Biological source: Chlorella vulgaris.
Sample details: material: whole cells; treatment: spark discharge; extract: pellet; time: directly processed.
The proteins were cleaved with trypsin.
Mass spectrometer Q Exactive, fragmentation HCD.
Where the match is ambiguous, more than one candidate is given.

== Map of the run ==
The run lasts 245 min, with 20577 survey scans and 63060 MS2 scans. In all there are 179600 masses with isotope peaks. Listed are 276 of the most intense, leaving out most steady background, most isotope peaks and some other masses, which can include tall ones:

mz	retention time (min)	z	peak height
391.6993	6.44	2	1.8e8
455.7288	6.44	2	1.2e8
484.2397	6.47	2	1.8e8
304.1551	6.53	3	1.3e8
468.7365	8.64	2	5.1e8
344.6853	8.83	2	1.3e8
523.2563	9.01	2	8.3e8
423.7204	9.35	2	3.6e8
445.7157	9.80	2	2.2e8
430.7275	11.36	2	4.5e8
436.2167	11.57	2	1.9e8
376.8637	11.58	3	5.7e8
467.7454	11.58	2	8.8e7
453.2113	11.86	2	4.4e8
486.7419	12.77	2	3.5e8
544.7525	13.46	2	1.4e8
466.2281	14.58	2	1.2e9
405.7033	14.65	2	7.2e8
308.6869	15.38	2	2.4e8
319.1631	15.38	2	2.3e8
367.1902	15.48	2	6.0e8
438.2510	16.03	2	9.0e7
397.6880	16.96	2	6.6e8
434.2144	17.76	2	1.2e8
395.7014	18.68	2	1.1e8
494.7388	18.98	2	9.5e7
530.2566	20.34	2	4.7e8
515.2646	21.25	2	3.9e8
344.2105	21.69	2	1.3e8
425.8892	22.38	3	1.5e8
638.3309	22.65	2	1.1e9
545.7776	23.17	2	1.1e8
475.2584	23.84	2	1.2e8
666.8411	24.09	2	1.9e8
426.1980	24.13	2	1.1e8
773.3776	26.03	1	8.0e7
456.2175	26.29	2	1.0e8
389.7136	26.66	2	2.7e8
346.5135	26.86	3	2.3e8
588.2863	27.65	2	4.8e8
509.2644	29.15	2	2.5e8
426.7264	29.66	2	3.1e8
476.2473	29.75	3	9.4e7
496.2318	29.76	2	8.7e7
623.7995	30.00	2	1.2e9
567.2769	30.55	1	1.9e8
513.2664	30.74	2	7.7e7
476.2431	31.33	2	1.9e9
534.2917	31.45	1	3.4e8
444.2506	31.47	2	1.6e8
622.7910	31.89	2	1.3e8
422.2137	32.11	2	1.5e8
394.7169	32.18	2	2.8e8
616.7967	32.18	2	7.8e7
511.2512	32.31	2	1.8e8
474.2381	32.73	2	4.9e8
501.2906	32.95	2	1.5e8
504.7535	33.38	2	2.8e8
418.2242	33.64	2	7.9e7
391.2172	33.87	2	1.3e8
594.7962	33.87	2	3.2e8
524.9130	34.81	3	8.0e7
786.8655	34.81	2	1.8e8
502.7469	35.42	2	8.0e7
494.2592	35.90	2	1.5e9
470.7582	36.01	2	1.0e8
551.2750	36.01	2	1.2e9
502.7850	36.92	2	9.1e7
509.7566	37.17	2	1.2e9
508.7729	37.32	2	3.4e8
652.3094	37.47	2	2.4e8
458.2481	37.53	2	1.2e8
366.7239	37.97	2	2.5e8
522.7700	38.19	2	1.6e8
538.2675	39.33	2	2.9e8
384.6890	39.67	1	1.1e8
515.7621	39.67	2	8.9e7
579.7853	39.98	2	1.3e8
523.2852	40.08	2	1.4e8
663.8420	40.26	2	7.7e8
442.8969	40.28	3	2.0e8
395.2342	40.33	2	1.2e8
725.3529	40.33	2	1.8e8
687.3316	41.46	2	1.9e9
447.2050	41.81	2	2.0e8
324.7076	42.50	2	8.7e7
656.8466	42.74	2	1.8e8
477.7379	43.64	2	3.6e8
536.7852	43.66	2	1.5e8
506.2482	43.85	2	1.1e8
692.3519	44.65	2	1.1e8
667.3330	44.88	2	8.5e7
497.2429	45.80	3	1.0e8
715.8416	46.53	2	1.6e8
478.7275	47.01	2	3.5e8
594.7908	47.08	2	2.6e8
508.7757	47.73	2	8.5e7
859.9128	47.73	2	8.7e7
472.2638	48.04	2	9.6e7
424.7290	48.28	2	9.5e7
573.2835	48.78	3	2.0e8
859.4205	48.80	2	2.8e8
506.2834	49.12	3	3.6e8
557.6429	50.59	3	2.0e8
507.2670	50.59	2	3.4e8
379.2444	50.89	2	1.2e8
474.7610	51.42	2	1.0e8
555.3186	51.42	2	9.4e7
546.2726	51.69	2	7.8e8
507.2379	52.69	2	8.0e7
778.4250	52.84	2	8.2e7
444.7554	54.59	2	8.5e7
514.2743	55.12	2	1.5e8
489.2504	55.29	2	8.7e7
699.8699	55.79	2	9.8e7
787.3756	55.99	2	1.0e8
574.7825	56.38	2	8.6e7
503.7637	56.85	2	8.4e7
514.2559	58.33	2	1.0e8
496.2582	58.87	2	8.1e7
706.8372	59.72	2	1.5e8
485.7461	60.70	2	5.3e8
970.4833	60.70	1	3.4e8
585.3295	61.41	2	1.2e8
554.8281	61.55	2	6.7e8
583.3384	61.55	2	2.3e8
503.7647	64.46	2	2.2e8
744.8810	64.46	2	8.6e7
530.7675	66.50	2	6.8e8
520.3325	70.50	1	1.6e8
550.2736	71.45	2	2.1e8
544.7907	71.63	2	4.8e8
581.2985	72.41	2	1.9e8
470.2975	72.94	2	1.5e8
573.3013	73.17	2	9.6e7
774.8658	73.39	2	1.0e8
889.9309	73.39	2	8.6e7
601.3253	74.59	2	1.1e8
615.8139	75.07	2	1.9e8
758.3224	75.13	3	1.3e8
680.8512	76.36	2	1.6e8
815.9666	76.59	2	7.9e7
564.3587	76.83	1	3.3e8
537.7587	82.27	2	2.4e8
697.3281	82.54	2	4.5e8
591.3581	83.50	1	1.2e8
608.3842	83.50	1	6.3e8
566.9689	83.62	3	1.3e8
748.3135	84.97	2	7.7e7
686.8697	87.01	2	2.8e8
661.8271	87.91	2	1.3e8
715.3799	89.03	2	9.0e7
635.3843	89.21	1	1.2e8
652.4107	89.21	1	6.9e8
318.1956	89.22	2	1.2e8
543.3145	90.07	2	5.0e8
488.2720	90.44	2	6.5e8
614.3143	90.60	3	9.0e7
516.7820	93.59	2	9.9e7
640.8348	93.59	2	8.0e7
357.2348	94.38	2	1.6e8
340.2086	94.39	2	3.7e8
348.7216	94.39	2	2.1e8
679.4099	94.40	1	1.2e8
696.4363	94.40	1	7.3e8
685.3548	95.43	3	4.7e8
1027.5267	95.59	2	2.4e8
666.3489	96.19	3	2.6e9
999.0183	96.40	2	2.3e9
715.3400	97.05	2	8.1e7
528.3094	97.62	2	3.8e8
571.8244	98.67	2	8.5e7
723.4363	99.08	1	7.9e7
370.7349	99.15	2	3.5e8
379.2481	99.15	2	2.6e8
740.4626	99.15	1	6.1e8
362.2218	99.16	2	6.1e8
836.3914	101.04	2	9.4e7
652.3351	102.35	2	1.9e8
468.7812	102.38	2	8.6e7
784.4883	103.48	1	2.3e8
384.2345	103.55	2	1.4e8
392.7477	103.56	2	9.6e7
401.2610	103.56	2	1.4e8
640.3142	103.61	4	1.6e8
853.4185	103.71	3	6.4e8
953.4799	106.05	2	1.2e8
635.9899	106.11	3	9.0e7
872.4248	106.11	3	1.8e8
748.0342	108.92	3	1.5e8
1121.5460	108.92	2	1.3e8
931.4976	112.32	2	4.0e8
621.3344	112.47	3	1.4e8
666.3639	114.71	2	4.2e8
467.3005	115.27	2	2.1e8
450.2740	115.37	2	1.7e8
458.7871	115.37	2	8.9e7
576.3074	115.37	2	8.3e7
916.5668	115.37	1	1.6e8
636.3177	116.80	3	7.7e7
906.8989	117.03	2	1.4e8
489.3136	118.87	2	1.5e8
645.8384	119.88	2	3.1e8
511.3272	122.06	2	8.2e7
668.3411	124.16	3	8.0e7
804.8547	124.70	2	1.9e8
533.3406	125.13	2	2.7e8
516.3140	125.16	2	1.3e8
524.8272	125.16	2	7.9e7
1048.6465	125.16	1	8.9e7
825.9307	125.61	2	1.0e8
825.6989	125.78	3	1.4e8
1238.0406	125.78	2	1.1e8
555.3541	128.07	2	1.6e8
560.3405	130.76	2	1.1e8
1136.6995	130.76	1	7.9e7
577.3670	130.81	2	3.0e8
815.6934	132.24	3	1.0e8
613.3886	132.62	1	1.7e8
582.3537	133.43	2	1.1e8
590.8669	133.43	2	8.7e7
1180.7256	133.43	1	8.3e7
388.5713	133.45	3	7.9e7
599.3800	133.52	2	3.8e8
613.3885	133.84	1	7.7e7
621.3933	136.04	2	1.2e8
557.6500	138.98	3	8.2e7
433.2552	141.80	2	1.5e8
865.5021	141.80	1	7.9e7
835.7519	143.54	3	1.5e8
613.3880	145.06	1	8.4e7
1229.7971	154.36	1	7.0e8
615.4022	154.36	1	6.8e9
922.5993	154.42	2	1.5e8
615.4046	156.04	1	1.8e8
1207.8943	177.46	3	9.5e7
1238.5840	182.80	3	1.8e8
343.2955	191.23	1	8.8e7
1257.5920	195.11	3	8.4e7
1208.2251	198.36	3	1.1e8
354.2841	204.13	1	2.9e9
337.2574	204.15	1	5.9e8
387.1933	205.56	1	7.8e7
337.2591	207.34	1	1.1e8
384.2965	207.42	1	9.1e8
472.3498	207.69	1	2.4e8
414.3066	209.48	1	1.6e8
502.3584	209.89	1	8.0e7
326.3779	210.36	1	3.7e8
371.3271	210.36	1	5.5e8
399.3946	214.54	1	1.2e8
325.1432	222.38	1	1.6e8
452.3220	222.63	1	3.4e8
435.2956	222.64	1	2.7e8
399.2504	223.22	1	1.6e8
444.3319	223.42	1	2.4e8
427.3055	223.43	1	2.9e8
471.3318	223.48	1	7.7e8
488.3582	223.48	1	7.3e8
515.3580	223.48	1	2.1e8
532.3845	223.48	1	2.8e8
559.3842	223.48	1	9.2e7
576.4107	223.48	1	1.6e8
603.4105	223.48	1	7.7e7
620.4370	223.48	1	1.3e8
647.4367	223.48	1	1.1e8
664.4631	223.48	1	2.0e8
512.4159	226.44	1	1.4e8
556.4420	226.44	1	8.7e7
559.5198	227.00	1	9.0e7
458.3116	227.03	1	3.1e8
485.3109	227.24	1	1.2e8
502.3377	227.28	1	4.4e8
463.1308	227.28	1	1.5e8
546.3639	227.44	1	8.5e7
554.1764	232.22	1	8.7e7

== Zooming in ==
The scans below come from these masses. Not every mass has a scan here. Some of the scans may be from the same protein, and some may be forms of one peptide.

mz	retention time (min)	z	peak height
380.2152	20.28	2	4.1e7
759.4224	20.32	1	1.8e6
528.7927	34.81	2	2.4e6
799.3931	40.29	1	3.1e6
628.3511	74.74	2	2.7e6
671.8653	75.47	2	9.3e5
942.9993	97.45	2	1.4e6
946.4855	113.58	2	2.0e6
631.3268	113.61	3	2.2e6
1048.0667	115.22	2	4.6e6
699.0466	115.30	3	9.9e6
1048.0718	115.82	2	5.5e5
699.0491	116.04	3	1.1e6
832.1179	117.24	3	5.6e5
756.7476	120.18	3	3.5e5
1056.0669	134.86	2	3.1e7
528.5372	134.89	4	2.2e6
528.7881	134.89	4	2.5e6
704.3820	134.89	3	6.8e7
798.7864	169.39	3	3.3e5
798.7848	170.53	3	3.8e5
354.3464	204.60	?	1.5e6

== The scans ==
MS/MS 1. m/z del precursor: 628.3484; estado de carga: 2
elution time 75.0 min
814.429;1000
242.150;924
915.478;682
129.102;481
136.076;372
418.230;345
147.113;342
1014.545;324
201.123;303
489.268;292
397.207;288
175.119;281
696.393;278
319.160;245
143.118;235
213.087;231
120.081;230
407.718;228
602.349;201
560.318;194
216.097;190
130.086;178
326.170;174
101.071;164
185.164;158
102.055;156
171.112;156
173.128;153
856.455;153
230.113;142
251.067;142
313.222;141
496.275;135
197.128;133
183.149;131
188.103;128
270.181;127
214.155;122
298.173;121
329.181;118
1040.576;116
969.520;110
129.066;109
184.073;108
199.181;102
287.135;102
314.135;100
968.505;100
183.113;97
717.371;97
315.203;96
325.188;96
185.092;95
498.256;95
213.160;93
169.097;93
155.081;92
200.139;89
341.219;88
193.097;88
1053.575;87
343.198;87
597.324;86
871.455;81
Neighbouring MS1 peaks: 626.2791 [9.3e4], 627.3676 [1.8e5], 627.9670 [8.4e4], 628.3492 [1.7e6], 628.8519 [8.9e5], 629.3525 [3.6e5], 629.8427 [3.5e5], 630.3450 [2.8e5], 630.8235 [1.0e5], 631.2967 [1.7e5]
Candidates:
  AGIVTPDIAVGDK	0.99
Fragment annotation:
m/z 101.071: a2
m/z 129.066: b2
m/z 129.102: y1-H2O
m/z 130.086: y1-NH3
m/z 143.118: internal GI-CO
m/z 147.113: y1
m/z 171.112: internal GI
m/z 173.128: internal VT-CO
m/z 183.113: internal VT-H2O
m/z 185.092: internal PD-CO
m/z 185.164: internal IV-CO
m/z 201.123: internal VT
m/z 213.087: internal PD
m/z 213.160: internal IV
m/z 214.155: a3
m/z 242.150: b3
m/z 270.181: internal GIV
m/z 298.173: internal VTP
m/z 313.222: a4
m/z 314.135: internal TPD
m/z 319.160: y3
m/z 326.170: internal PDI
m/z 341.219: b4
m/z 397.207: internal PDIA
m/z 407.718: y8++
m/z 418.230: y4
m/z 489.268: y5
m/z 496.275: internal PDIAV
m/z 602.349: y6
m/z 717.371: y7
m/z 814.429: y8
m/z 915.478: y9
m/z 1014.545: y10

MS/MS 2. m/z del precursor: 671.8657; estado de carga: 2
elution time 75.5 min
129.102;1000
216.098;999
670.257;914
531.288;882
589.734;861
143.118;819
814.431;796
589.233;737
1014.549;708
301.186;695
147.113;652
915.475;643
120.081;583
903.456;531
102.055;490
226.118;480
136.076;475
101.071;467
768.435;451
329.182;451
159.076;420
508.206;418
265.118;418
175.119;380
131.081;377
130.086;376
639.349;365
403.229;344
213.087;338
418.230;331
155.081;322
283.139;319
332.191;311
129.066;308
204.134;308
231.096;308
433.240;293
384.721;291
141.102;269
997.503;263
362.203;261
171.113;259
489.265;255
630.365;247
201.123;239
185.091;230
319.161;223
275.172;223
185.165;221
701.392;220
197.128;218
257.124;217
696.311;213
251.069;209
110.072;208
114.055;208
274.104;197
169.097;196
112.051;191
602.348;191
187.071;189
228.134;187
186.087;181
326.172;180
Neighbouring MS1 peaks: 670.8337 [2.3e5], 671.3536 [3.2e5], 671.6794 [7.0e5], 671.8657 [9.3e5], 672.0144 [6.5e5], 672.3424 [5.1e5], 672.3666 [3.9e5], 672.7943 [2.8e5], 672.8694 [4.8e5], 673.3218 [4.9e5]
Relative to scan 1, this peptide measures about 87.03 Da heavier. Recurring here: scan 1's y1, y3, y4, y5, y6, y8, y9 and y10. Shifted by that mass: that scan's b2 to 216.098 (b3 here), b3 to 329.182 (b4 here).
Candidates:
  SAGIVTPDIAVGDK	0.99
Fragment annotation:
m/z 129.102: y1-H2O
m/z 130.086: y1-NH3
m/z 131.081: a2
m/z 147.113: y1
m/z 159.076: b2
m/z 216.098: b3
m/z 228.134: internal AVG
m/z 301.186: a4
m/z 319.161: y3
m/z 326.172: internal PDI
m/z 329.182: b4
m/z 418.230: y4
m/z 489.265: y5
m/z 602.348: y6
m/z 814.431: y8
m/z 915.475: y9
m/z 1014.549: y10

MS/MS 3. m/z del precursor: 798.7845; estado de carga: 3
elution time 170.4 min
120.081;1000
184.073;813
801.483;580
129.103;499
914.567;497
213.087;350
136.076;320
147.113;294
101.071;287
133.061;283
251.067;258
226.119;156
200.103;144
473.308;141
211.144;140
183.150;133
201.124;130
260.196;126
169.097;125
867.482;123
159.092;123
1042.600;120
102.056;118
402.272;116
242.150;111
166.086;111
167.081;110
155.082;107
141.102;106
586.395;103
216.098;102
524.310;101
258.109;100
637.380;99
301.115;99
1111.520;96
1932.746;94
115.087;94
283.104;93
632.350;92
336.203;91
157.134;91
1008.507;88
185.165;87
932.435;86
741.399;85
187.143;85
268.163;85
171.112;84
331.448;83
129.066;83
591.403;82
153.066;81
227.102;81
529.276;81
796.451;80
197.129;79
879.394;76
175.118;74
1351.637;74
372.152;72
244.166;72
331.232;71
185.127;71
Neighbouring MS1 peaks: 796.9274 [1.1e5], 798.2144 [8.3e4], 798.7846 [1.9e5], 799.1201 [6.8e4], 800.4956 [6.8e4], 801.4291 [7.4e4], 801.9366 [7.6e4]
Candidates:
  TNKPLLEAIEGNAQLSQLAAAIK at M+1	0.95
Fragment annotation:
m/z 101.071: Imm-Q
m/z 102.056: Imm-E
m/z 129.103: y1-H2O
m/z 147.113: y1
m/z 216.098: b2
m/z 260.196: y2
m/z 283.104: internal EGN-H2O
m/z 301.115: internal EGN
m/z 331.232: y3
m/z 372.152: internal EGNA
m/z 402.272: y4
m/z 473.308: y5
m/z 524.310: internal PLLEA
m/z 586.395: y6
m/z 796.451: b7
m/z 801.483: y8
m/z 914.567: y9

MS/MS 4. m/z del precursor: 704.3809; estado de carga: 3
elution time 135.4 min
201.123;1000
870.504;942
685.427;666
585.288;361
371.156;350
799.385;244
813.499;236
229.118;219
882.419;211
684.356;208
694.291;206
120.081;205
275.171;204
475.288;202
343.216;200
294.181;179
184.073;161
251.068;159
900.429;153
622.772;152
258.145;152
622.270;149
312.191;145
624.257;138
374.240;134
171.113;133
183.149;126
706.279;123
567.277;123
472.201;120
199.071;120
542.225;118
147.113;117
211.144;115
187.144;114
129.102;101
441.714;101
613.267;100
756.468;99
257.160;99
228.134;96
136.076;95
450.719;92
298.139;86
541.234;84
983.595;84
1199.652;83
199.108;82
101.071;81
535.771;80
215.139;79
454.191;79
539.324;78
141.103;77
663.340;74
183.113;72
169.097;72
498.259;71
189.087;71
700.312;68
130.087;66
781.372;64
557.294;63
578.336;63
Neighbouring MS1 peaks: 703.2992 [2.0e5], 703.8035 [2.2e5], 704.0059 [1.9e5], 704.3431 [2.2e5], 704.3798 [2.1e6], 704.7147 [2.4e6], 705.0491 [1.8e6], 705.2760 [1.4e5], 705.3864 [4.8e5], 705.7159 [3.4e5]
Candidates:
  DLPTGDTLVDTLGGAPLTVQK	0.90
  DLPTGDTVLDTLGGAPLTVQK	0.05
The order of two neighbouring residues is in doubt.
Fragment annotation, taking the likeliest candidate:
m/z 101.071: Imm-Q
m/z 129.102: y1-H2O
m/z 130.087: y1-NH3
m/z 141.103: internal AP-CO
m/z 147.113: y1
m/z 169.097: internal AP
m/z 171.113: internal LG
m/z 183.149: internal LP-CO
m/z 187.144: internal TL-CO
m/z 199.108: internal PT
m/z 201.123: a2
m/z 211.144: internal LP
m/z 215.139: internal TL
m/z 228.134: internal VQ
m/z 229.118: b2
m/z 257.160: y2-H2O
m/z 258.145: y2-NH3
m/z 275.171: y2
m/z 294.181: internal LPT-H2O
m/z 312.191: internal LPT
m/z 343.216: y6++
m/z 371.156: internal PTGD
m/z 374.240: y3
m/z 472.201: internal PTGDT
m/z 475.288: y4
m/z 585.288: internal PTGDTL
m/z 685.427: y6
m/z 700.312: b7
m/z 756.468: y7
m/z 870.504: y9
m/z 983.595: y10
m/z 1199.652: y12

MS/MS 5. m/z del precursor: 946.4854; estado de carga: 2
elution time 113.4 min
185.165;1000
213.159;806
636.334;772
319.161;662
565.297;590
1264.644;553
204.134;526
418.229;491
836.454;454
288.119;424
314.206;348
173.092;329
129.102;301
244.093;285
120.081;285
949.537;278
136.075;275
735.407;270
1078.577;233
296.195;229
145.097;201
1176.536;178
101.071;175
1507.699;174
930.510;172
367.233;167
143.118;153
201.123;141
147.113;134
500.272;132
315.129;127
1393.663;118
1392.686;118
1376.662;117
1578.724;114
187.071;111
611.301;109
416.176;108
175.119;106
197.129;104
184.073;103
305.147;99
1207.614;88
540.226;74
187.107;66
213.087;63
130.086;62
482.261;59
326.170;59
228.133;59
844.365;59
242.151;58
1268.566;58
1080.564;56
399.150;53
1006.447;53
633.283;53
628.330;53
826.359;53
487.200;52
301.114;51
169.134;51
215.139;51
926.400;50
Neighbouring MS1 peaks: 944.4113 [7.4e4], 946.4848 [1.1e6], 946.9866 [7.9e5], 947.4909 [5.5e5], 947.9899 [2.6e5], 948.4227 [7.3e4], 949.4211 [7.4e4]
Candidates:
  LVTADQGEELTVAFVDGK	0.99
Fragment annotation:
m/z 101.071: Imm-Q
m/z 120.081: Imm-F
m/z 129.102: y1-H2O
m/z 130.086: y1-NH3
m/z 145.097: internal TA-CO
m/z 147.113: y1
m/z 173.092: internal TA
m/z 185.165: a2
m/z 187.071: internal AD
m/z 187.107: y2-NH3
m/z 197.129: internal LT-H2O
m/z 201.123: internal VT
m/z 204.134: y2
m/z 213.159: b2
m/z 215.139: internal LT
m/z 244.093: internal DQ
m/z 288.119: internal TAD
m/z 296.195: b3-H2O
m/z 301.114: internal DQG
m/z 314.206: b3
m/z 315.129: internal ADQ
m/z 319.161: y3
m/z 367.233: b4-H2O
m/z 416.176: internal TADQ
m/z 418.229: y4
m/z 482.261: b5-H2O
m/z 500.272: b5
m/z 565.297: y5
m/z 611.301: b6-NH3
m/z 628.330: b6
m/z 636.334: y6
m/z 735.407: y7
m/z 836.454: y8
m/z 926.400: b9-NH3
m/z 949.537: y9
m/z 1078.577: y10
m/z 1207.614: y11
m/z 1264.644: y12
m/z 1392.686: y13

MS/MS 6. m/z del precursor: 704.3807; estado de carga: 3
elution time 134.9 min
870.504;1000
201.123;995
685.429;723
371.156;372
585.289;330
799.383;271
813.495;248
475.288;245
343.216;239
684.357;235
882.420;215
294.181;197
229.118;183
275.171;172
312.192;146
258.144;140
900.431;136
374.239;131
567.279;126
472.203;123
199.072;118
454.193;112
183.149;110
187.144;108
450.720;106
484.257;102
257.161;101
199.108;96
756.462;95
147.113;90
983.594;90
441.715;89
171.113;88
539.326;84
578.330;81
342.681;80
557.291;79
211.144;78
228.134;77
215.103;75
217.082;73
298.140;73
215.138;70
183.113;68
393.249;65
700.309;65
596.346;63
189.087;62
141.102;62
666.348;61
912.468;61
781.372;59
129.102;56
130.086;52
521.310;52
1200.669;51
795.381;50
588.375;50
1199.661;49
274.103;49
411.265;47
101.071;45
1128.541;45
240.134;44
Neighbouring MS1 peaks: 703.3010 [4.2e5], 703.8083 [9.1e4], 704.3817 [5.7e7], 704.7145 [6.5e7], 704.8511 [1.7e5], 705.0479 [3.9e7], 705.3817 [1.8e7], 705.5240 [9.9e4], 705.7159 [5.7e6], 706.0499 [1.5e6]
Same precursor as scan 4. Recurring here: scan 4's y3, y4, y6, y6++, y7, y9, y10 and y12.
Candidates:
  DLPTGDTLVDTLGGAPLTVQK	0.95
Fragment annotation:
m/z 101.071: Imm-Q
m/z 129.102: y1-H2O
m/z 130.086: y1-NH3
m/z 147.113: y1
m/z 171.113: internal LG
m/z 183.149: internal LP-CO
m/z 187.144: internal TL-CO
m/z 189.087: internal DT-CO
m/z 199.072: internal DT-H2O
m/z 199.108: internal PT
m/z 201.123: a2
m/z 211.144: internal LP
m/z 215.103: internal VD
m/z 215.138: internal TL
m/z 217.082: internal DT
m/z 228.134: internal VQ
m/z 229.118: b2
m/z 257.161: y2-H2O
m/z 258.144: y2-NH3
m/z 274.103: internal TGD
m/z 275.171: y2
m/z 294.181: internal LPT-H2O
m/z 312.192: internal LPT
m/z 343.216: y6++
m/z 371.156: internal PTGD
m/z 374.239: y3
m/z 472.203: internal PTGDT
m/z 475.288: y4
m/z 585.289: internal PTGDTL
m/z 588.375: y5
m/z 685.429: y6
m/z 700.309: b7
m/z 756.462: y7
m/z 795.381: b8-H2O
m/z 870.504: y9
m/z 912.468: b9
m/z 983.594: y10
m/z 1128.541: b11
m/z 1199.661: y12
m/z 1200.669: y12 isotope

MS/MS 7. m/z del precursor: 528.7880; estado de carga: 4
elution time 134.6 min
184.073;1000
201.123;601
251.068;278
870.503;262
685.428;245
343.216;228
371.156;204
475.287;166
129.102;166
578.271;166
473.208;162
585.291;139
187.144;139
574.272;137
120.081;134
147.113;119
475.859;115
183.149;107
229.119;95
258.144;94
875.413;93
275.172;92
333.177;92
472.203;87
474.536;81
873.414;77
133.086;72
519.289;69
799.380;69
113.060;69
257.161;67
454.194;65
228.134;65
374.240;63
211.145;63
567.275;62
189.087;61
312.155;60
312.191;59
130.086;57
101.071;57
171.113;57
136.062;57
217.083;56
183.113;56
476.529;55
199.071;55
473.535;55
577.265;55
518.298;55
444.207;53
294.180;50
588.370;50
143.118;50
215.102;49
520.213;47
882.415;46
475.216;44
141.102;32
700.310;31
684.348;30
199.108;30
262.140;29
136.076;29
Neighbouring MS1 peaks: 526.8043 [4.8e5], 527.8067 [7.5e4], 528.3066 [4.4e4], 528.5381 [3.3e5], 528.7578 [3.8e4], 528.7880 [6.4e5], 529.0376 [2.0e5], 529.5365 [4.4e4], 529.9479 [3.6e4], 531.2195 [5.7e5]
Candidates:
  DLPTGDTLVDTLGGAPLTVQK at M+1	0.90
Fragment annotation:
m/z 101.071: Imm-Q
m/z 129.102: y1-H2O
m/z 130.086: y1-NH3
m/z 147.113: y1
m/z 201.123: a2
m/z 228.134: internal LGG
m/z 229.119: b2
m/z 257.161: y2-H2O
m/z 258.144: y2-NH3
m/z 275.172: y2
m/z 294.180: internal LPT-H2O
m/z 312.191: internal LPT
m/z 343.216: y6++
m/z 371.156: internal PTGD
m/z 374.240: y3
m/z 472.203: internal PTGDT
m/z 475.287: y4
m/z 585.291: internal PTGDTL
m/z 588.370: y5
m/z 685.428: y6
m/z 700.310: b7
m/z 870.503: y9

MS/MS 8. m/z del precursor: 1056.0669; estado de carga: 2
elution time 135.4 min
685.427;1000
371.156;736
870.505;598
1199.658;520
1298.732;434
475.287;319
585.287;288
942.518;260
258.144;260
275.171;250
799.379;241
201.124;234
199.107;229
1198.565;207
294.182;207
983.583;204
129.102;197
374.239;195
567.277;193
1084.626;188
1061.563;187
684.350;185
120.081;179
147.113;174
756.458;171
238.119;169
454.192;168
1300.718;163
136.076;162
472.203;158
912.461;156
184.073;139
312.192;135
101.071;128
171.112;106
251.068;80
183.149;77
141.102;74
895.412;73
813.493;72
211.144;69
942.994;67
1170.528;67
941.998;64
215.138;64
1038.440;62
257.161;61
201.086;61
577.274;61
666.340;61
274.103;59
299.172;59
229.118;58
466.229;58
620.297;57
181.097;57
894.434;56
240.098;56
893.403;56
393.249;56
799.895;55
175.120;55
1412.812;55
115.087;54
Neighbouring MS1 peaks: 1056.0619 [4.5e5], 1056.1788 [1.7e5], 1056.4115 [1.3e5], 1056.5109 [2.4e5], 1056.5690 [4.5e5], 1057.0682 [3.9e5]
The same neutral mass as scan 6, at another charge. Recurring here: that scan's y2, y3, y4, y6, y7, y9, y10 and y12.
Candidates:
  DLPTGDTLVDTLGGAPLTVQK	0.95
Fragment annotation:
m/z 101.071: Imm-Q
m/z 129.102: y1-H2O
m/z 147.113: y1
m/z 171.112: internal LG
m/z 181.097: internal PT-H2O
m/z 183.149: internal LP-CO
m/z 199.107: internal PT
m/z 201.124: a2
m/z 211.144: internal LP
m/z 215.138: internal TL
m/z 229.118: b2
m/z 257.161: y2-H2O
m/z 258.144: y2-NH3
m/z 274.103: internal TGD
m/z 275.171: y2
m/z 294.182: internal LPT-H2O
m/z 299.172: internal LGGA
m/z 312.192: internal LPT
m/z 371.156: internal PTGD
m/z 374.239: y3
m/z 466.229: b5-H2O
m/z 472.203: internal PTGDT
m/z 475.287: y4
m/z 585.287: internal PTGDTL
m/z 685.427: y6
m/z 756.458: y7
m/z 813.493: y8
m/z 870.505: y9
m/z 912.461: b9
m/z 941.998: y19++
m/z 983.583: y10
m/z 1084.626: y11
m/z 1199.658: y12
m/z 1298.732: y13

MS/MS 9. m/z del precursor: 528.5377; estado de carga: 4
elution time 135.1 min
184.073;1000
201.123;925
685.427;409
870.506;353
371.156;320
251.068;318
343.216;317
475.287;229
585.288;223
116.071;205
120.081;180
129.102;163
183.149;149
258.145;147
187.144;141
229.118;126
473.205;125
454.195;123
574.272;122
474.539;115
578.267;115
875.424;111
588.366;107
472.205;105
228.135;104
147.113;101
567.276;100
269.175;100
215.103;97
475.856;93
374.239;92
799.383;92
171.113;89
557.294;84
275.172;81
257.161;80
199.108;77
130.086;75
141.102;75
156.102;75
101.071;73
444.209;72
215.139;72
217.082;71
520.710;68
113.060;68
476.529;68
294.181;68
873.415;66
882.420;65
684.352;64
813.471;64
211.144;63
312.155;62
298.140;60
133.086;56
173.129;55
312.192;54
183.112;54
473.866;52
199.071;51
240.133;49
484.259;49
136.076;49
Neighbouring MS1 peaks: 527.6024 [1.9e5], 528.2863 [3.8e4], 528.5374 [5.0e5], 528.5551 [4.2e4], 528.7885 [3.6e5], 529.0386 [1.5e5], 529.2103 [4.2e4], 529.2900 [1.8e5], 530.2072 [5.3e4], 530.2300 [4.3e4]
The same neutral mass as scan 4, in a different charge state and at about the same time. The peaks in common include scan 4's b2, y1, y2, y3, y4, y6, y6++ and y9.
Candidates:
  DLPTGDTLVDTLGGAPLTVQK	0.90
Fragment annotation:
m/z 101.071: Imm-Q
m/z 129.102: y1-H2O
m/z 130.086: y1-NH3
m/z 147.113: y1
m/z 201.123: a2
m/z 228.135: internal LGG
m/z 229.118: b2
m/z 257.161: y2-H2O
m/z 258.145: y2-NH3
m/z 275.172: y2
m/z 294.181: internal LPT-H2O
m/z 312.192: internal LPT
m/z 343.216: y6++
m/z 371.156: internal PTGD
m/z 374.239: y3
m/z 472.205: internal PTGDT
m/z 475.287: y4
m/z 585.288: internal PTGDTL
m/z 588.366: y5
m/z 685.427: y6
m/z 870.506: y9

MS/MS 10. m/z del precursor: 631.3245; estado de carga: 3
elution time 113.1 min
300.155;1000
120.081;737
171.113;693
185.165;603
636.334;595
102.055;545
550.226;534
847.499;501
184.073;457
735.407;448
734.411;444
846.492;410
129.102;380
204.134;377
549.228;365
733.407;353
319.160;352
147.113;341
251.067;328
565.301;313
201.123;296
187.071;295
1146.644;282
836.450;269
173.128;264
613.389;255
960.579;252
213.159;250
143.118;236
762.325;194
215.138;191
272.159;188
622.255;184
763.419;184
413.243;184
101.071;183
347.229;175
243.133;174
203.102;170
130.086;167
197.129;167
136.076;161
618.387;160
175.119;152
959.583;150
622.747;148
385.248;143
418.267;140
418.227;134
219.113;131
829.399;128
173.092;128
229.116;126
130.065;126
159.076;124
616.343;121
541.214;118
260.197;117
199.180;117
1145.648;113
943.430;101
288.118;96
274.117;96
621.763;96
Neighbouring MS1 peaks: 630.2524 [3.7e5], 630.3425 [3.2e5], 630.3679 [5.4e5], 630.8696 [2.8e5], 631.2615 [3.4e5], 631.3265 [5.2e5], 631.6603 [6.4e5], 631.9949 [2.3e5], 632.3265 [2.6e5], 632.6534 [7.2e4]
Same neutral mass as scan 5, in a different charge state and at about the same time. The peaks in common include scan 5's y1, y2, y3, y4, y5, y6, y7 and y8.
Candidates:
  LVTADQGEELTVAFVDGK	0.99
Fragment annotation:
m/z 101.071: Imm-Q
m/z 102.055: Imm-E
m/z 120.081: Imm-F
m/z 129.102: y1-H2O
m/z 130.086: y1-NH3
m/z 147.113: y1
m/z 185.165: a2
m/z 204.134: y2
m/z 213.159: b2
m/z 272.159: internal VTA
m/z 288.118: internal TAD
m/z 319.160: y3
m/z 385.248: b4
m/z 418.227: y4
m/z 565.301: y5
m/z 636.334: y6
m/z 735.407: y7
m/z 836.450: y8
m/z 943.430: b9

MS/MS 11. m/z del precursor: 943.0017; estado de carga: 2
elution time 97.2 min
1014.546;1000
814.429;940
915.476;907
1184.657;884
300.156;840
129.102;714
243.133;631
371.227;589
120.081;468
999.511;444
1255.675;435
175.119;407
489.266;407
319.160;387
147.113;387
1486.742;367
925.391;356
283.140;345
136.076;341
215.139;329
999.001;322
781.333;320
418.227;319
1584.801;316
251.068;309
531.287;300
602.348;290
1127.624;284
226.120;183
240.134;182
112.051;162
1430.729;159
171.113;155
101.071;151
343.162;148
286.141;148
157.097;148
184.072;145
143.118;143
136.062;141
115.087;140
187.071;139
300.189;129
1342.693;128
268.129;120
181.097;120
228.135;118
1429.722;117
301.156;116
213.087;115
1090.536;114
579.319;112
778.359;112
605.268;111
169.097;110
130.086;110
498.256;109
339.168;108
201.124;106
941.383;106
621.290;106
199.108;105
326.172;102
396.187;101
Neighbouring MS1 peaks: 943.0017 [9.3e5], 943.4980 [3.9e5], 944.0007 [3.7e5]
Compared with scan 2, the neutral mass is about 542.27 Da heavier. The peaks in common include that scan's y1, y3, y4, y5, y6, y8, y9 and y10.
Candidates:
  IEGVGSSAGIVTPDIAVGDK	0.99
Fragment annotation:
m/z 129.102: y1-H2O
m/z 130.086: y1-NH3
m/z 143.118: internal GI-CO
m/z 147.113: y1
m/z 157.097: internal GV
m/z 171.113: internal GI
m/z 181.097: internal TP-H2O
m/z 187.071: internal EG
m/z 199.108: internal TP
m/z 201.124: internal VT
m/z 213.087: internal PD
m/z 215.139: a2
m/z 228.135: internal AVG
m/z 243.133: b2
m/z 268.129: internal EGV-H2O
m/z 286.141: internal EGV
m/z 300.156: b3
m/z 319.160: y3
m/z 326.172: internal PDI
m/z 343.162: internal EGVG
m/z 371.227: internal GIVT
m/z 418.227: y4
m/z 489.266: y5
m/z 602.348: y6
m/z 814.429: y8
m/z 915.476: y9
m/z 1014.546: y10
m/z 1127.624: y11
m/z 1184.657: y12
m/z 1255.675: y13

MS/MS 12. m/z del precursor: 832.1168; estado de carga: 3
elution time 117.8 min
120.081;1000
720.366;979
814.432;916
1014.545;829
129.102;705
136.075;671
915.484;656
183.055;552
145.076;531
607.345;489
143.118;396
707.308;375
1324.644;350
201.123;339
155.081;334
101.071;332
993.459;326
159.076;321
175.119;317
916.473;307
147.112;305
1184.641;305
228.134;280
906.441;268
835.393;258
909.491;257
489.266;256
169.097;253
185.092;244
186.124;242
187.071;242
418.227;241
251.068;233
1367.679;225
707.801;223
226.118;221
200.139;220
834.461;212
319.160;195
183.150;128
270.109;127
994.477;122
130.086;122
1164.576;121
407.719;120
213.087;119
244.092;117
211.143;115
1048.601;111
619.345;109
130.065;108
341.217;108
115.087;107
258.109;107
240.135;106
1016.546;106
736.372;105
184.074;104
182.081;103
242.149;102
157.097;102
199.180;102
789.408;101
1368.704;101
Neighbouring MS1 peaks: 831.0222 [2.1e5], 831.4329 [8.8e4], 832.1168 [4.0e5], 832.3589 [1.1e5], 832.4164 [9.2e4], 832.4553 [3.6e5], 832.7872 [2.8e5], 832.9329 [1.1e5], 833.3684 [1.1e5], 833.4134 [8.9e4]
Compared with scan 11, the neutral mass is about 609.34 Da heavier. The peaks in common include that scan's y1, y3, y4, y5, y8, y9, y10 and y12. Moved by the same mass: that scan's b3 to 909.491 (b9 here).
Candidates:
  VDGKPLIEGVGSSAGIVTPDIAVGDK	0.90
Fragment annotation:
m/z 129.102: y1-H2O
m/z 130.086: y1-NH3
m/z 147.112: y1
m/z 228.134: internal AVG
m/z 240.135: b5-H2O++
m/z 242.149: internal AGI
m/z 319.160: y3
m/z 341.217: internal AGIV
m/z 407.719: y8++
m/z 418.227: y4
m/z 489.266: y5
m/z 619.345: y13-H2O++
m/z 814.432: y8
m/z 834.461: b8-H2O
m/z 909.491: b9
m/z 915.484: y9
m/z 1014.545: y10
m/z 1184.641: y12

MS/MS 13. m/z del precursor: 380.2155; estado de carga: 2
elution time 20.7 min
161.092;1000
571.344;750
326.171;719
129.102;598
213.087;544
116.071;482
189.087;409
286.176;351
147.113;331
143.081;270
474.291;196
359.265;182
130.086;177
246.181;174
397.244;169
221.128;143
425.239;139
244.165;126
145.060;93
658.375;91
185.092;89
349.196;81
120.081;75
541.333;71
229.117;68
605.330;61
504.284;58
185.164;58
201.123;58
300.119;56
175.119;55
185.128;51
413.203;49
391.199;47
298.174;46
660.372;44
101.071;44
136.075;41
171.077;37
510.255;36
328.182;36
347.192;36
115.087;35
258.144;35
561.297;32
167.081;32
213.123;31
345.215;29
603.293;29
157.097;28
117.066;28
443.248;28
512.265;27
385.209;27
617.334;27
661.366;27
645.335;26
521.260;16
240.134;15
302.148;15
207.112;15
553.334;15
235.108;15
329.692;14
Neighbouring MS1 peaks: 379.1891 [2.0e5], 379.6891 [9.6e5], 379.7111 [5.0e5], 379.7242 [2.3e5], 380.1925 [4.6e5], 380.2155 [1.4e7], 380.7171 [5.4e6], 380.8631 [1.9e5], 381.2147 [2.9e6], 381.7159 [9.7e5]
Candidates:
  TSPDLVK	0.99
Fragment annotation:
m/z 129.102: y1-H2O
m/z 130.086: y1-NH3
m/z 147.113: y1
m/z 157.097: internal SP-CO
m/z 161.092: a2
m/z 167.081: internal SP-H2O
m/z 171.077: b2-H2O
m/z 185.092: internal SP
m/z 189.087: b2
m/z 201.123: internal DL-CO
m/z 213.087: internal PD
m/z 229.117: internal DL
m/z 246.181: y2
m/z 258.144: a3
m/z 286.176: y5++
m/z 300.119: internal SPD
m/z 326.171: internal PDL
m/z 329.692: y6++
m/z 359.265: y3
m/z 413.203: internal SPDL
m/z 425.239: internal PDLV
m/z 474.291: y4
m/z 553.334: y5-H2O
m/z 571.344: y5
m/z 658.375: y6

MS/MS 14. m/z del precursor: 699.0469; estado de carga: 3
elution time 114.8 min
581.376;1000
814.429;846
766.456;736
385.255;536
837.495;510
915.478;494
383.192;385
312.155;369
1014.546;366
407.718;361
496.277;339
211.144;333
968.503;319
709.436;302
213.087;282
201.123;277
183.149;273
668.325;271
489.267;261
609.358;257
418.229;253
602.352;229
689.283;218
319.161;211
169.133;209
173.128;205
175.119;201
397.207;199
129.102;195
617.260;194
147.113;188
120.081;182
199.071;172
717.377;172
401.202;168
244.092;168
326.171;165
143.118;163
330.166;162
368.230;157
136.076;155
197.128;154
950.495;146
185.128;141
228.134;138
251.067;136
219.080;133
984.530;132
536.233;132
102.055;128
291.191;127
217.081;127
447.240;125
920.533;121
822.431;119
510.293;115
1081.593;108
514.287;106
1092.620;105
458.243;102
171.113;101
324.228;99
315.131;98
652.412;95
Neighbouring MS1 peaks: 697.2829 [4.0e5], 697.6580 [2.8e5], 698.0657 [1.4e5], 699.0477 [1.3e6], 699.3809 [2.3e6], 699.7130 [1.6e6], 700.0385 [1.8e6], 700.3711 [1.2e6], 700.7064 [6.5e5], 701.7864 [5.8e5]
Relative to scan 11, this peptide measures about 210.13 Da heavier. The peaks in common include that scan's y1, y3, y4, y5, y6, y8, y9 and y10. Moved by the same mass: scan 11's b3 to 510.293 (b5 here).
Candidates:
  PLIEGVGSSAGIVTPDIAVGDK	0.99
Fragment annotation:
m/z 102.055: Imm-E
m/z 129.102: y1-H2O
m/z 147.113: y1
m/z 183.149: a2
m/z 211.144: b2
m/z 228.134: internal AVG
m/z 319.161: y3
m/z 324.228: b3
m/z 326.171: internal PDI
m/z 397.207: internal PDIA
m/z 401.202: y4-NH3
m/z 407.718: y8++
m/z 418.229: y4
m/z 458.243: y9++
m/z 489.267: y5
m/z 496.277: internal PDIAV
m/z 510.293: b5
m/z 602.352: y6
m/z 609.358: b6
m/z 717.377: y7
m/z 814.429: y8
m/z 822.431: b9-H2O
m/z 915.478: y9
m/z 950.495: b11-H2O
m/z 968.503: b11
m/z 1014.546: y10
m/z 1081.593: b12

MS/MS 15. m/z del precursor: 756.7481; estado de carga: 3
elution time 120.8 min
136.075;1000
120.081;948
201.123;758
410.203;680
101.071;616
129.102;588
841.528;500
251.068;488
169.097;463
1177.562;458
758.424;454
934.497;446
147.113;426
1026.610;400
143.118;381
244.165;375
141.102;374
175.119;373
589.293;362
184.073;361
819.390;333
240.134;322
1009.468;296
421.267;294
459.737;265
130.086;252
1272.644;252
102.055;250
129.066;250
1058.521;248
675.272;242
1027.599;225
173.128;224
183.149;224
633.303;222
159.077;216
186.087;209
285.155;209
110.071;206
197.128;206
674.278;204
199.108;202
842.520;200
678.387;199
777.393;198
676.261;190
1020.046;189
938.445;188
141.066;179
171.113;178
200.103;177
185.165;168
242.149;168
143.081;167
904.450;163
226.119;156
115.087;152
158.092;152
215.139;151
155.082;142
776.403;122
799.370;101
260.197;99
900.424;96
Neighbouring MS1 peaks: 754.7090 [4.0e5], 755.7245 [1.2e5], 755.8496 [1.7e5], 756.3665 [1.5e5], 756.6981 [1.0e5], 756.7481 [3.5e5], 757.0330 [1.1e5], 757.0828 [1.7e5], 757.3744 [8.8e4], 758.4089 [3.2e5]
Candidates:
  DLPTGDTLVDTLGGAPLTVQKR at M+1	0.60
  none of these	0.40
Fragment annotation:
m/z 101.071: Imm-Q
m/z 158.092: y1-NH3
m/z 175.119: y1
m/z 201.123: a2
m/z 421.267: y7++
m/z 678.387: y13++
m/z 841.528: y7
m/z 1026.610: y10

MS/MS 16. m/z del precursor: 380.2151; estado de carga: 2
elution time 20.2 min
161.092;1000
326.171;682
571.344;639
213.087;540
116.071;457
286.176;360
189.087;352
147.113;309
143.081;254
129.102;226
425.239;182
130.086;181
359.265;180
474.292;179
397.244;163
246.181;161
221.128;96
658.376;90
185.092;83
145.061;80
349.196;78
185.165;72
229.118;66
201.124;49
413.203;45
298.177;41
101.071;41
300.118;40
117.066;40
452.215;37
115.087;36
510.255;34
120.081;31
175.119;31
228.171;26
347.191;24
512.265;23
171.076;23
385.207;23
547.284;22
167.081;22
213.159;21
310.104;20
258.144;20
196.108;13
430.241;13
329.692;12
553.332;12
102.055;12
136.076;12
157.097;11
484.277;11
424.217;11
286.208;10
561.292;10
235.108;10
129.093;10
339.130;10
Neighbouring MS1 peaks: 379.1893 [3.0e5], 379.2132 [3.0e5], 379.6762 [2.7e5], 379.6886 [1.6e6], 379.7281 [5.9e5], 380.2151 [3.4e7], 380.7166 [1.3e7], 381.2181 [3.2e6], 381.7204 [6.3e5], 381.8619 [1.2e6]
The same precursor as scan 13. Recurring here: scan 13's y1, y2, y3, y4, y5, y5++, y6 and y6++.
Candidates:
  TSPDLVK	0.99
Fragment annotation:
m/z 129.102: y1-H2O
m/z 130.086: y1-NH3
m/z 147.113: y1
m/z 157.097: internal SP-CO
m/z 161.092: a2
m/z 167.081: internal SP-H2O
m/z 171.076: b2-H2O
m/z 185.092: internal SP
m/z 185.165: internal LV-CO
m/z 189.087: b2
m/z 201.124: internal DL-CO
m/z 213.087: internal PD
m/z 213.159: internal LV
m/z 228.171: y2-H2O
m/z 229.118: internal DL
m/z 246.181: y2
m/z 258.144: a3
m/z 286.176: y5++
m/z 300.118: internal SPD
m/z 326.171: internal PDL
m/z 329.692: y6++
m/z 359.265: y3
m/z 413.203: internal SPDL
m/z 425.239: internal PDLV
m/z 474.292: y4
m/z 553.332: y5-H2O
m/z 571.344: y5
m/z 658.376: y6

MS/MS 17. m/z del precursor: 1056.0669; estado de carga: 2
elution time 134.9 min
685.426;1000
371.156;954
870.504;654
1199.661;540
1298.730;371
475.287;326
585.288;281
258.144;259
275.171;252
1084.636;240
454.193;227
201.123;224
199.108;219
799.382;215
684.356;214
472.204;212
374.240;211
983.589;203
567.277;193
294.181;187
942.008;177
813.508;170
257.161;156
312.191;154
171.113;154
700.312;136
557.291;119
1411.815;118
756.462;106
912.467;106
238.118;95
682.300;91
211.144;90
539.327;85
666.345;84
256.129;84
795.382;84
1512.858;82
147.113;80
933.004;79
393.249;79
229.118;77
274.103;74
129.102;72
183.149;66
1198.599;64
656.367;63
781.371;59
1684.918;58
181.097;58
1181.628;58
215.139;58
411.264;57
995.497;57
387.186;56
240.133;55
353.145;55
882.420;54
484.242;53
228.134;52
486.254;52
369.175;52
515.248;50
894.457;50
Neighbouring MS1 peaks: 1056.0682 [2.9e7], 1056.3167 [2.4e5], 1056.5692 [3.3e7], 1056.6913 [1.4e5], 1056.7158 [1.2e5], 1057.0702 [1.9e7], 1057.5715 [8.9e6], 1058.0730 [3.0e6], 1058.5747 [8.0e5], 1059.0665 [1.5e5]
Same precursor as scan 8. Recurring here: that scan's y6, y7, y9, y10, y11, y12, y13 and y19++.
Candidates:
  DLPTGDTLVDTLGGAPLTVQK	0.99
Fragment annotation:
m/z 129.102: y1-H2O
m/z 147.113: y1
m/z 171.113: internal LG
m/z 181.097: internal PT-H2O
m/z 183.149: internal LP-CO
m/z 199.108: internal PT
m/z 201.123: a2
m/z 211.144: internal LP
m/z 215.139: internal TL
m/z 228.134: internal VQ
m/z 229.118: b2
m/z 238.118: internal PTG-H2O
m/z 256.129: internal PTG
m/z 257.161: y2-H2O
m/z 258.144: y2-NH3
m/z 274.103: internal TGD
m/z 275.171: y2
m/z 294.181: internal LPT-H2O
m/z 312.191: internal LPT
m/z 371.156: internal PTGD
m/z 374.240: y3
m/z 387.186: internal GDTL
m/z 472.204: internal PTGDT
m/z 475.287: y4
m/z 484.242: b5
m/z 585.288: internal PTGDTL
m/z 682.300: b7-H2O
m/z 685.426: y6
m/z 700.312: b7
m/z 756.462: y7
m/z 795.382: b8-H2O
m/z 870.504: y9
m/z 894.457: b9-H2O
m/z 912.467: b9
m/z 933.004: y19-H2O++
m/z 942.008: y19++
m/z 983.589: y10
m/z 1084.636: y11
m/z 1199.661: y12
m/z 1298.730: y13
m/z 1411.815: y14
m/z 1512.858: y15
m/z 1684.918: y17

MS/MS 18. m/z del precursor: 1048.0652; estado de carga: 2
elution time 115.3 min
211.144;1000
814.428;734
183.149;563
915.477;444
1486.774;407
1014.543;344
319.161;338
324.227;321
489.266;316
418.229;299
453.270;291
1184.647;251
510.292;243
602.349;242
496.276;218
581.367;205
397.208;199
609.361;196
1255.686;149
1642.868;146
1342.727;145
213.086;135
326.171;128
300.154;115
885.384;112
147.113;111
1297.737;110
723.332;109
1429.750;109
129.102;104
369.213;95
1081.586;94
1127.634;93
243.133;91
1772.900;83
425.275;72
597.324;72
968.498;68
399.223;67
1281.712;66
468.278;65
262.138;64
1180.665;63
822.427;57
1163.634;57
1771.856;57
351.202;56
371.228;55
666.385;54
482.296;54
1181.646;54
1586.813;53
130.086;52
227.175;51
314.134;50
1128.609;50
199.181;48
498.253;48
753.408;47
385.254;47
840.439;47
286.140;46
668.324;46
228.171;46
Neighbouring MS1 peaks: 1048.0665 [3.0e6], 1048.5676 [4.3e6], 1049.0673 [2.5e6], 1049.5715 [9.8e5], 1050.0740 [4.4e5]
Same neutral mass as scan 14, in a different charge state. Shared peaks include scan 14's y1, y3, y4, y5, y6, y8, y9 and y10.
Candidates:
  PLIEGVGSSAGIVTPDIAVGDK	0.99
Fragment annotation:
m/z 129.102: y1-H2O
m/z 130.086: y1-NH3
m/z 147.113: y1
m/z 183.149: a2
m/z 199.181: internal LI-CO
m/z 211.144: b2
m/z 213.086: internal PD
m/z 227.175: internal LI
m/z 243.133: internal IE
m/z 262.138: y2
m/z 286.140: internal EGV
m/z 300.154: internal IEG
m/z 314.134: internal TPD
m/z 319.161: y3
m/z 324.227: b3
m/z 326.171: internal PDI
m/z 371.228: internal GIVT
m/z 397.208: internal PDIA
m/z 399.223: internal IEGV
m/z 418.229: y4
m/z 425.275: a4
m/z 453.270: b4
m/z 482.296: a5
m/z 489.266: y5
m/z 496.276: internal PDIAV
m/z 510.292: b5
m/z 581.367: a6
m/z 602.349: y6
m/z 609.361: b6
m/z 666.385: b7
m/z 753.408: b8
m/z 814.428: y8
m/z 822.427: b9-H2O
m/z 840.439: b9
m/z 915.477: y9
m/z 968.498: b11
m/z 1014.543: y10
m/z 1081.586: b12
m/z 1127.634: y11
m/z 1180.665: b13
m/z 1184.647: y12
m/z 1255.686: y13
m/z 1281.712: b14
m/z 1342.727: y14
m/z 1429.750: y15
m/z 1486.774: y16
m/z 1642.868: y18

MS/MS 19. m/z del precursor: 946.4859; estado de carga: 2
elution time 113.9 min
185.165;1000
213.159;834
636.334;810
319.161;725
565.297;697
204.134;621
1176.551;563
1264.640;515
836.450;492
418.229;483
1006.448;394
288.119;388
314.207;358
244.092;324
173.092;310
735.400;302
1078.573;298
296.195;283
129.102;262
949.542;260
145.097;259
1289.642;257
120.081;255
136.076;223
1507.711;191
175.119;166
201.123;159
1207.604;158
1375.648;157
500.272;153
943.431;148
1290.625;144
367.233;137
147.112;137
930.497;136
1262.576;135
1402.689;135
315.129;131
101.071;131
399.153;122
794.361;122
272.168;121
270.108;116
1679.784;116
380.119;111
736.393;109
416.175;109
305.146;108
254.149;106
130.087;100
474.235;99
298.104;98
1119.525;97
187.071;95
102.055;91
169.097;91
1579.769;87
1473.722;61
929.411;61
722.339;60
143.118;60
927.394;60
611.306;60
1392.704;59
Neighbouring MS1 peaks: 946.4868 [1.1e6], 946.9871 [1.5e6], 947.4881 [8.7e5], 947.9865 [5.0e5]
Same precursor as scan 5. Recurring here: that scan's y5, y6, y7, y8, y9, y10, y12 and y13.
Candidates:
  LVTADQGEELTVAFVDGK	0.99
Fragment annotation:
m/z 101.071: Imm-Q
m/z 102.055: Imm-E
m/z 120.081: Imm-F
m/z 129.102: y1-H2O
m/z 130.087: y1-NH3
m/z 145.097: internal TA-CO
m/z 147.112: y1
m/z 173.092: internal TA
m/z 185.165: a2
m/z 187.071: internal AD
m/z 201.123: internal VT
m/z 204.134: y2
m/z 213.159: b2
m/z 244.092: internal DQ
m/z 270.108: internal TAD-H2O
m/z 288.119: internal TAD
m/z 296.195: b3-H2O
m/z 314.207: b3
m/z 315.129: internal ADQ
m/z 319.161: y3
m/z 367.233: b4-H2O
m/z 416.175: internal TADQ
m/z 418.229: y4
m/z 500.272: b5
m/z 565.297: y5
m/z 611.306: b6-NH3
m/z 636.334: y6
m/z 735.400: y7
m/z 836.450: y8
m/z 943.431: b9
m/z 949.542: y9
m/z 1078.573: y10
m/z 1264.640: y12
m/z 1392.704: y13

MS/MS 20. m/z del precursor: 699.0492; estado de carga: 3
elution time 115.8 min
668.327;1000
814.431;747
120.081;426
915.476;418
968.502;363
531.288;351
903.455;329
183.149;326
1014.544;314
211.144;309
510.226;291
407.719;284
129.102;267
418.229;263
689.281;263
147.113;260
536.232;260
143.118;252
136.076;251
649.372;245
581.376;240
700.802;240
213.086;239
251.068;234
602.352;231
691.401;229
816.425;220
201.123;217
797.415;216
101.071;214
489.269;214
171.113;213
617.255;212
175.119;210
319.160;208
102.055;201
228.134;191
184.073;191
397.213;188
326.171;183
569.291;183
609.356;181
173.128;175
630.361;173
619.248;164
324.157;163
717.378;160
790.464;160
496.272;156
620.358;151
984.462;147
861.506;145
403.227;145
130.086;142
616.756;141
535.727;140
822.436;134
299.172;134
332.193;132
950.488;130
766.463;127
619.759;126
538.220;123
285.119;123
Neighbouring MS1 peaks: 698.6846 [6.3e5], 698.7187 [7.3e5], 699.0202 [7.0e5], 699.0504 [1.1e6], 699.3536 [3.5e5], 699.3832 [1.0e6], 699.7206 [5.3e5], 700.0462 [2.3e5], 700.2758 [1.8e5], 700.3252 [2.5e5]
Same precursor as scan 14. Recurring here: that scan's y4, y5, y6, y7, y8, y8++, y9 and y10.
Candidates:
  PLIEGVGSSAGIVTPDIAVGDK	0.99
Fragment annotation:
m/z 102.055: Imm-E
m/z 129.102: y1-H2O
m/z 130.086: y1-NH3
m/z 147.113: y1
m/z 183.149: a2
m/z 211.144: b2
m/z 228.134: internal AVG
m/z 319.160: y3
m/z 326.171: internal PDI
m/z 407.719: y8++
m/z 418.229: y4
m/z 489.269: y5
m/z 496.272: internal PDIAV
m/z 602.352: y6
m/z 609.356: b6
m/z 717.378: y7
m/z 814.431: y8
m/z 822.436: b9-H2O
m/z 915.476: y9
m/z 950.488: b11-H2O
m/z 968.502: b11
m/z 1014.544: y10

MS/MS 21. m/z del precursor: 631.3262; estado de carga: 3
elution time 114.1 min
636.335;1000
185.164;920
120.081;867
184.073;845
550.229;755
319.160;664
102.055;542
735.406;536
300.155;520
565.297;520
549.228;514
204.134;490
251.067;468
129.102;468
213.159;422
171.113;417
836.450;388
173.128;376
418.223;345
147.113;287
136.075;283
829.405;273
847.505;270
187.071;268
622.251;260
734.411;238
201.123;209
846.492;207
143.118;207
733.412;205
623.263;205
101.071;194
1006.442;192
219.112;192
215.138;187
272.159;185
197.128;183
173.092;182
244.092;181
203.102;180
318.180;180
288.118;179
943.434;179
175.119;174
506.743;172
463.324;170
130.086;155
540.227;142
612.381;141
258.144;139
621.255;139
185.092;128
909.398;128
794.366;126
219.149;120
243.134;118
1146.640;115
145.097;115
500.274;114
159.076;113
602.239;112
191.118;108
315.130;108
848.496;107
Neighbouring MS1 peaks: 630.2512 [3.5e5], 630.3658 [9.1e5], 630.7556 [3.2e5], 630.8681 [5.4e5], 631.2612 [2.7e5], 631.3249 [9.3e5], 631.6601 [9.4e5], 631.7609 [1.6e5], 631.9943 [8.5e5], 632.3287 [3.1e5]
Same neutral mass as scan 19, at another charge and at about the same time. The peaks in common include scan 19's b9, y1, y2, y3, y5, y6, y7 and y8.
Candidates:
  LVTADQGEELTVAFVDGK	0.99
Fragment annotation:
m/z 101.071: Imm-Q
m/z 102.055: Imm-E
m/z 120.081: Imm-F
m/z 129.102: y1-H2O
m/z 130.086: y1-NH3
m/z 147.113: y1
m/z 185.164: a2
m/z 204.134: y2
m/z 213.159: b2
m/z 272.159: internal VTA
m/z 288.118: internal TAD
m/z 315.130: internal ADQ
m/z 318.180: internal VAF
m/z 319.160: y3
m/z 500.274: b5
m/z 565.297: y5
m/z 636.335: y6
m/z 735.406: y7
m/z 836.450: y8
m/z 943.434: b9

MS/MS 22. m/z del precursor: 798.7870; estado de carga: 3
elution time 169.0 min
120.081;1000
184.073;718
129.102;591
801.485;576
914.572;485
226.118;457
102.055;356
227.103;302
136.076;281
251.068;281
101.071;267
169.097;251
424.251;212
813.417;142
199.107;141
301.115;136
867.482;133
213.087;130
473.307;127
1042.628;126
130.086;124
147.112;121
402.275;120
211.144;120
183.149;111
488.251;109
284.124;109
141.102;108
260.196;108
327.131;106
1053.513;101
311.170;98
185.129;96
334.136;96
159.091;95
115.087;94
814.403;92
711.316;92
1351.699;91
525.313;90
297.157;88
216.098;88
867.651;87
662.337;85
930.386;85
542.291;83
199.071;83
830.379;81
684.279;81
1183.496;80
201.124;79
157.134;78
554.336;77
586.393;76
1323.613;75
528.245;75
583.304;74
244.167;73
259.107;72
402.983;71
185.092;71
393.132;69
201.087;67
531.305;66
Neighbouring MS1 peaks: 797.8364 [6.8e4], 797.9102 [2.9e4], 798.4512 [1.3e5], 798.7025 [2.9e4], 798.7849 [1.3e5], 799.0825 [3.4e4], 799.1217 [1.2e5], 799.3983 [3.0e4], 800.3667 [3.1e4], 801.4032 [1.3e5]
Candidates:
  TNKPLLEAIEGNAQLSQLAAAIK at M+1	0.98
Fragment annotation:
m/z 101.071: Imm-Q
m/z 102.055: Imm-E
m/z 129.102: y1-H2O
m/z 130.086: y1-NH3
m/z 147.112: y1
m/z 199.071: b2-NH3
m/z 216.098: b2
m/z 260.196: y2
m/z 301.115: internal EGN
m/z 402.275: y4
m/z 473.307: y5
m/z 554.336: b5
m/z 586.393: y6
m/z 801.485: y8
m/z 867.482: b8
m/z 914.572: y9
m/z 1042.628: y10
m/z 1351.699: b13

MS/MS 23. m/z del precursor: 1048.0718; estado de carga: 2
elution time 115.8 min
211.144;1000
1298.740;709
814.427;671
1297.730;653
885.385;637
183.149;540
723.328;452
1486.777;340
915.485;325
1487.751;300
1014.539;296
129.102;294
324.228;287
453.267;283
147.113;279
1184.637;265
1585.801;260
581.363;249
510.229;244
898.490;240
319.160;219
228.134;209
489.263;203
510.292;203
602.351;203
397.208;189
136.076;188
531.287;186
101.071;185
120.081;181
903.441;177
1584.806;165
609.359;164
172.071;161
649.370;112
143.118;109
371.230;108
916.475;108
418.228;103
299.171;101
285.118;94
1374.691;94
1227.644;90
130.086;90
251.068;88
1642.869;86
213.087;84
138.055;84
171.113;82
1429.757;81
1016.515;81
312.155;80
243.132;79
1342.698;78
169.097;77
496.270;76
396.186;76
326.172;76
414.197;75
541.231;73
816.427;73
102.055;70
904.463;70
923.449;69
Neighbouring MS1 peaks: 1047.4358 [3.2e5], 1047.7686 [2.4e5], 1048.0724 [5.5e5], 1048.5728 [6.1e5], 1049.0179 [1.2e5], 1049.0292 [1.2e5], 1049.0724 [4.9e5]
The same neutral mass as scan 20, at another charge and at about the same time. The peaks in common include scan 20's y1, y3, y4, y5, y6, y8, y9 and y10.
Candidates:
  PLIEGVGSSAGIVTPDIAVGDK	0.99
Fragment annotation:
m/z 102.055: Imm-E
m/z 129.102: y1-H2O
m/z 130.086: y1-NH3
m/z 143.118: internal GI-CO
m/z 147.113: y1
m/z 171.113: internal GI
m/z 183.149: a2
m/z 211.144: b2
m/z 213.087: internal PD
m/z 228.134: internal AVG
m/z 243.132: internal IE
m/z 319.160: y3
m/z 324.228: b3
m/z 326.172: internal PDI
m/z 371.230: internal GIVT
m/z 397.208: internal PDIA
m/z 418.228: y4
m/z 453.267: b4
m/z 489.263: y5
m/z 510.292: b5
m/z 581.363: a6
m/z 602.351: y6
m/z 609.359: b6
m/z 814.427: y8
m/z 915.485: y9
m/z 1014.539: y10
m/z 1184.637: y12
m/z 1342.698: y14
m/z 1429.757: y15
m/z 1486.777: y16
m/z 1642.869: y18

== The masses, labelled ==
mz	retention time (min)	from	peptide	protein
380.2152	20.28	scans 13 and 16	TSPDLVK	FAS1 domain-containing protein (A0A9D4TXN0)
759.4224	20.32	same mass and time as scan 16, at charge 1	TSPDLVK	FAS1 domain-containing protein (A0A9D4TXN0)
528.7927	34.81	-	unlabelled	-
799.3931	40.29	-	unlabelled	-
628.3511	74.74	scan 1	AGIVTPDIAVGDK	FAS1 domain-containing protein (A0A9D4TXN0)
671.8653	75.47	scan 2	SAGIVTPDIAVGDK	FAS1 domain-containing protein (A0A9D4TXN0)
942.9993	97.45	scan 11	IEGVGSSAGIVTPDIAVGDK	FAS1 domain-containing protein (A0A9D4TXN0)
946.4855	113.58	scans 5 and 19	LVTADQGEELTVAFVDGK	FAS1 domain-containing protein (A0A9D4TXN0)
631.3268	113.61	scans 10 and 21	LVTADQGEELTVAFVDGK	FAS1 domain-containing protein (A0A9D4TXN0)
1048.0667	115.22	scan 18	PLIEGVGSSAGIVTPDIAVGDK	FAS1 domain-containing protein (A0A9D4TXN0)
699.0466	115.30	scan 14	PLIEGVGSSAGIVTPDIAVGDK	FAS1 domain-containing protein (A0A9D4TXN0)
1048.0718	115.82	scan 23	PLIEGVGSSAGIVTPDIAVGDK	FAS1 domain-containing protein (A0A9D4TXN0)
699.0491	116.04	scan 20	PLIEGVGSSAGIVTPDIAVGDK	FAS1 domain-containing protein (A0A9D4TXN0)
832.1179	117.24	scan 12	VDGKPLIEGVGSSAGIVTPDIAVGDK	FAS1 domain-containing protein (A0A9D4TXN0)
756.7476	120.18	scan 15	DLPTGDTLVDTLGGAPLTVQKR at M+1 (uncertain)	FAS1 domain-containing protein (A0A9D4TXN0), if the peptide is right
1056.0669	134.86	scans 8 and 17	DLPTGDTLVDTLGGAPLTVQK	FAS1 domain-containing protein (A0A9D4TXN0)
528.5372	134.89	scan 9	DLPTGDTLVDTLGGAPLTVQK	FAS1 domain-containing protein (A0A9D4TXN0)
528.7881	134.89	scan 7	DLPTGDTLVDTLGGAPLTVQK at M+1	FAS1 domain-containing protein (A0A9D4TXN0)
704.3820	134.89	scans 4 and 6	DLPTGDTLVDTLGGAPLTVQK	FAS1 domain-containing protein (A0A9D4TXN0)
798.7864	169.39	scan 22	TNKPLLEAIEGNAQLSQLAAAIK at M+1	FAS1 domain-containing protein (A0A9D4TXN0)
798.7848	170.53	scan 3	TNKPLLEAIEGNAQLSQLAAAIK at M+1	FAS1 domain-containing protein (A0A9D4TXN0)
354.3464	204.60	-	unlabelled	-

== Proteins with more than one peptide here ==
- Scans 1, 2, 3, 4, 5, 6, 7, 8, 9, 10, 11, 12, 13, 14, 16, 17, 18, 19, 20, 21, 22 and 23: 9 peptides of FAS1 domain-containing protein (D9Q98_005864, A0A9D4TXN0). These scans cover residues 61-90, 152-191 and 330-350 of its 424 residues. Scan 15 may belong here too.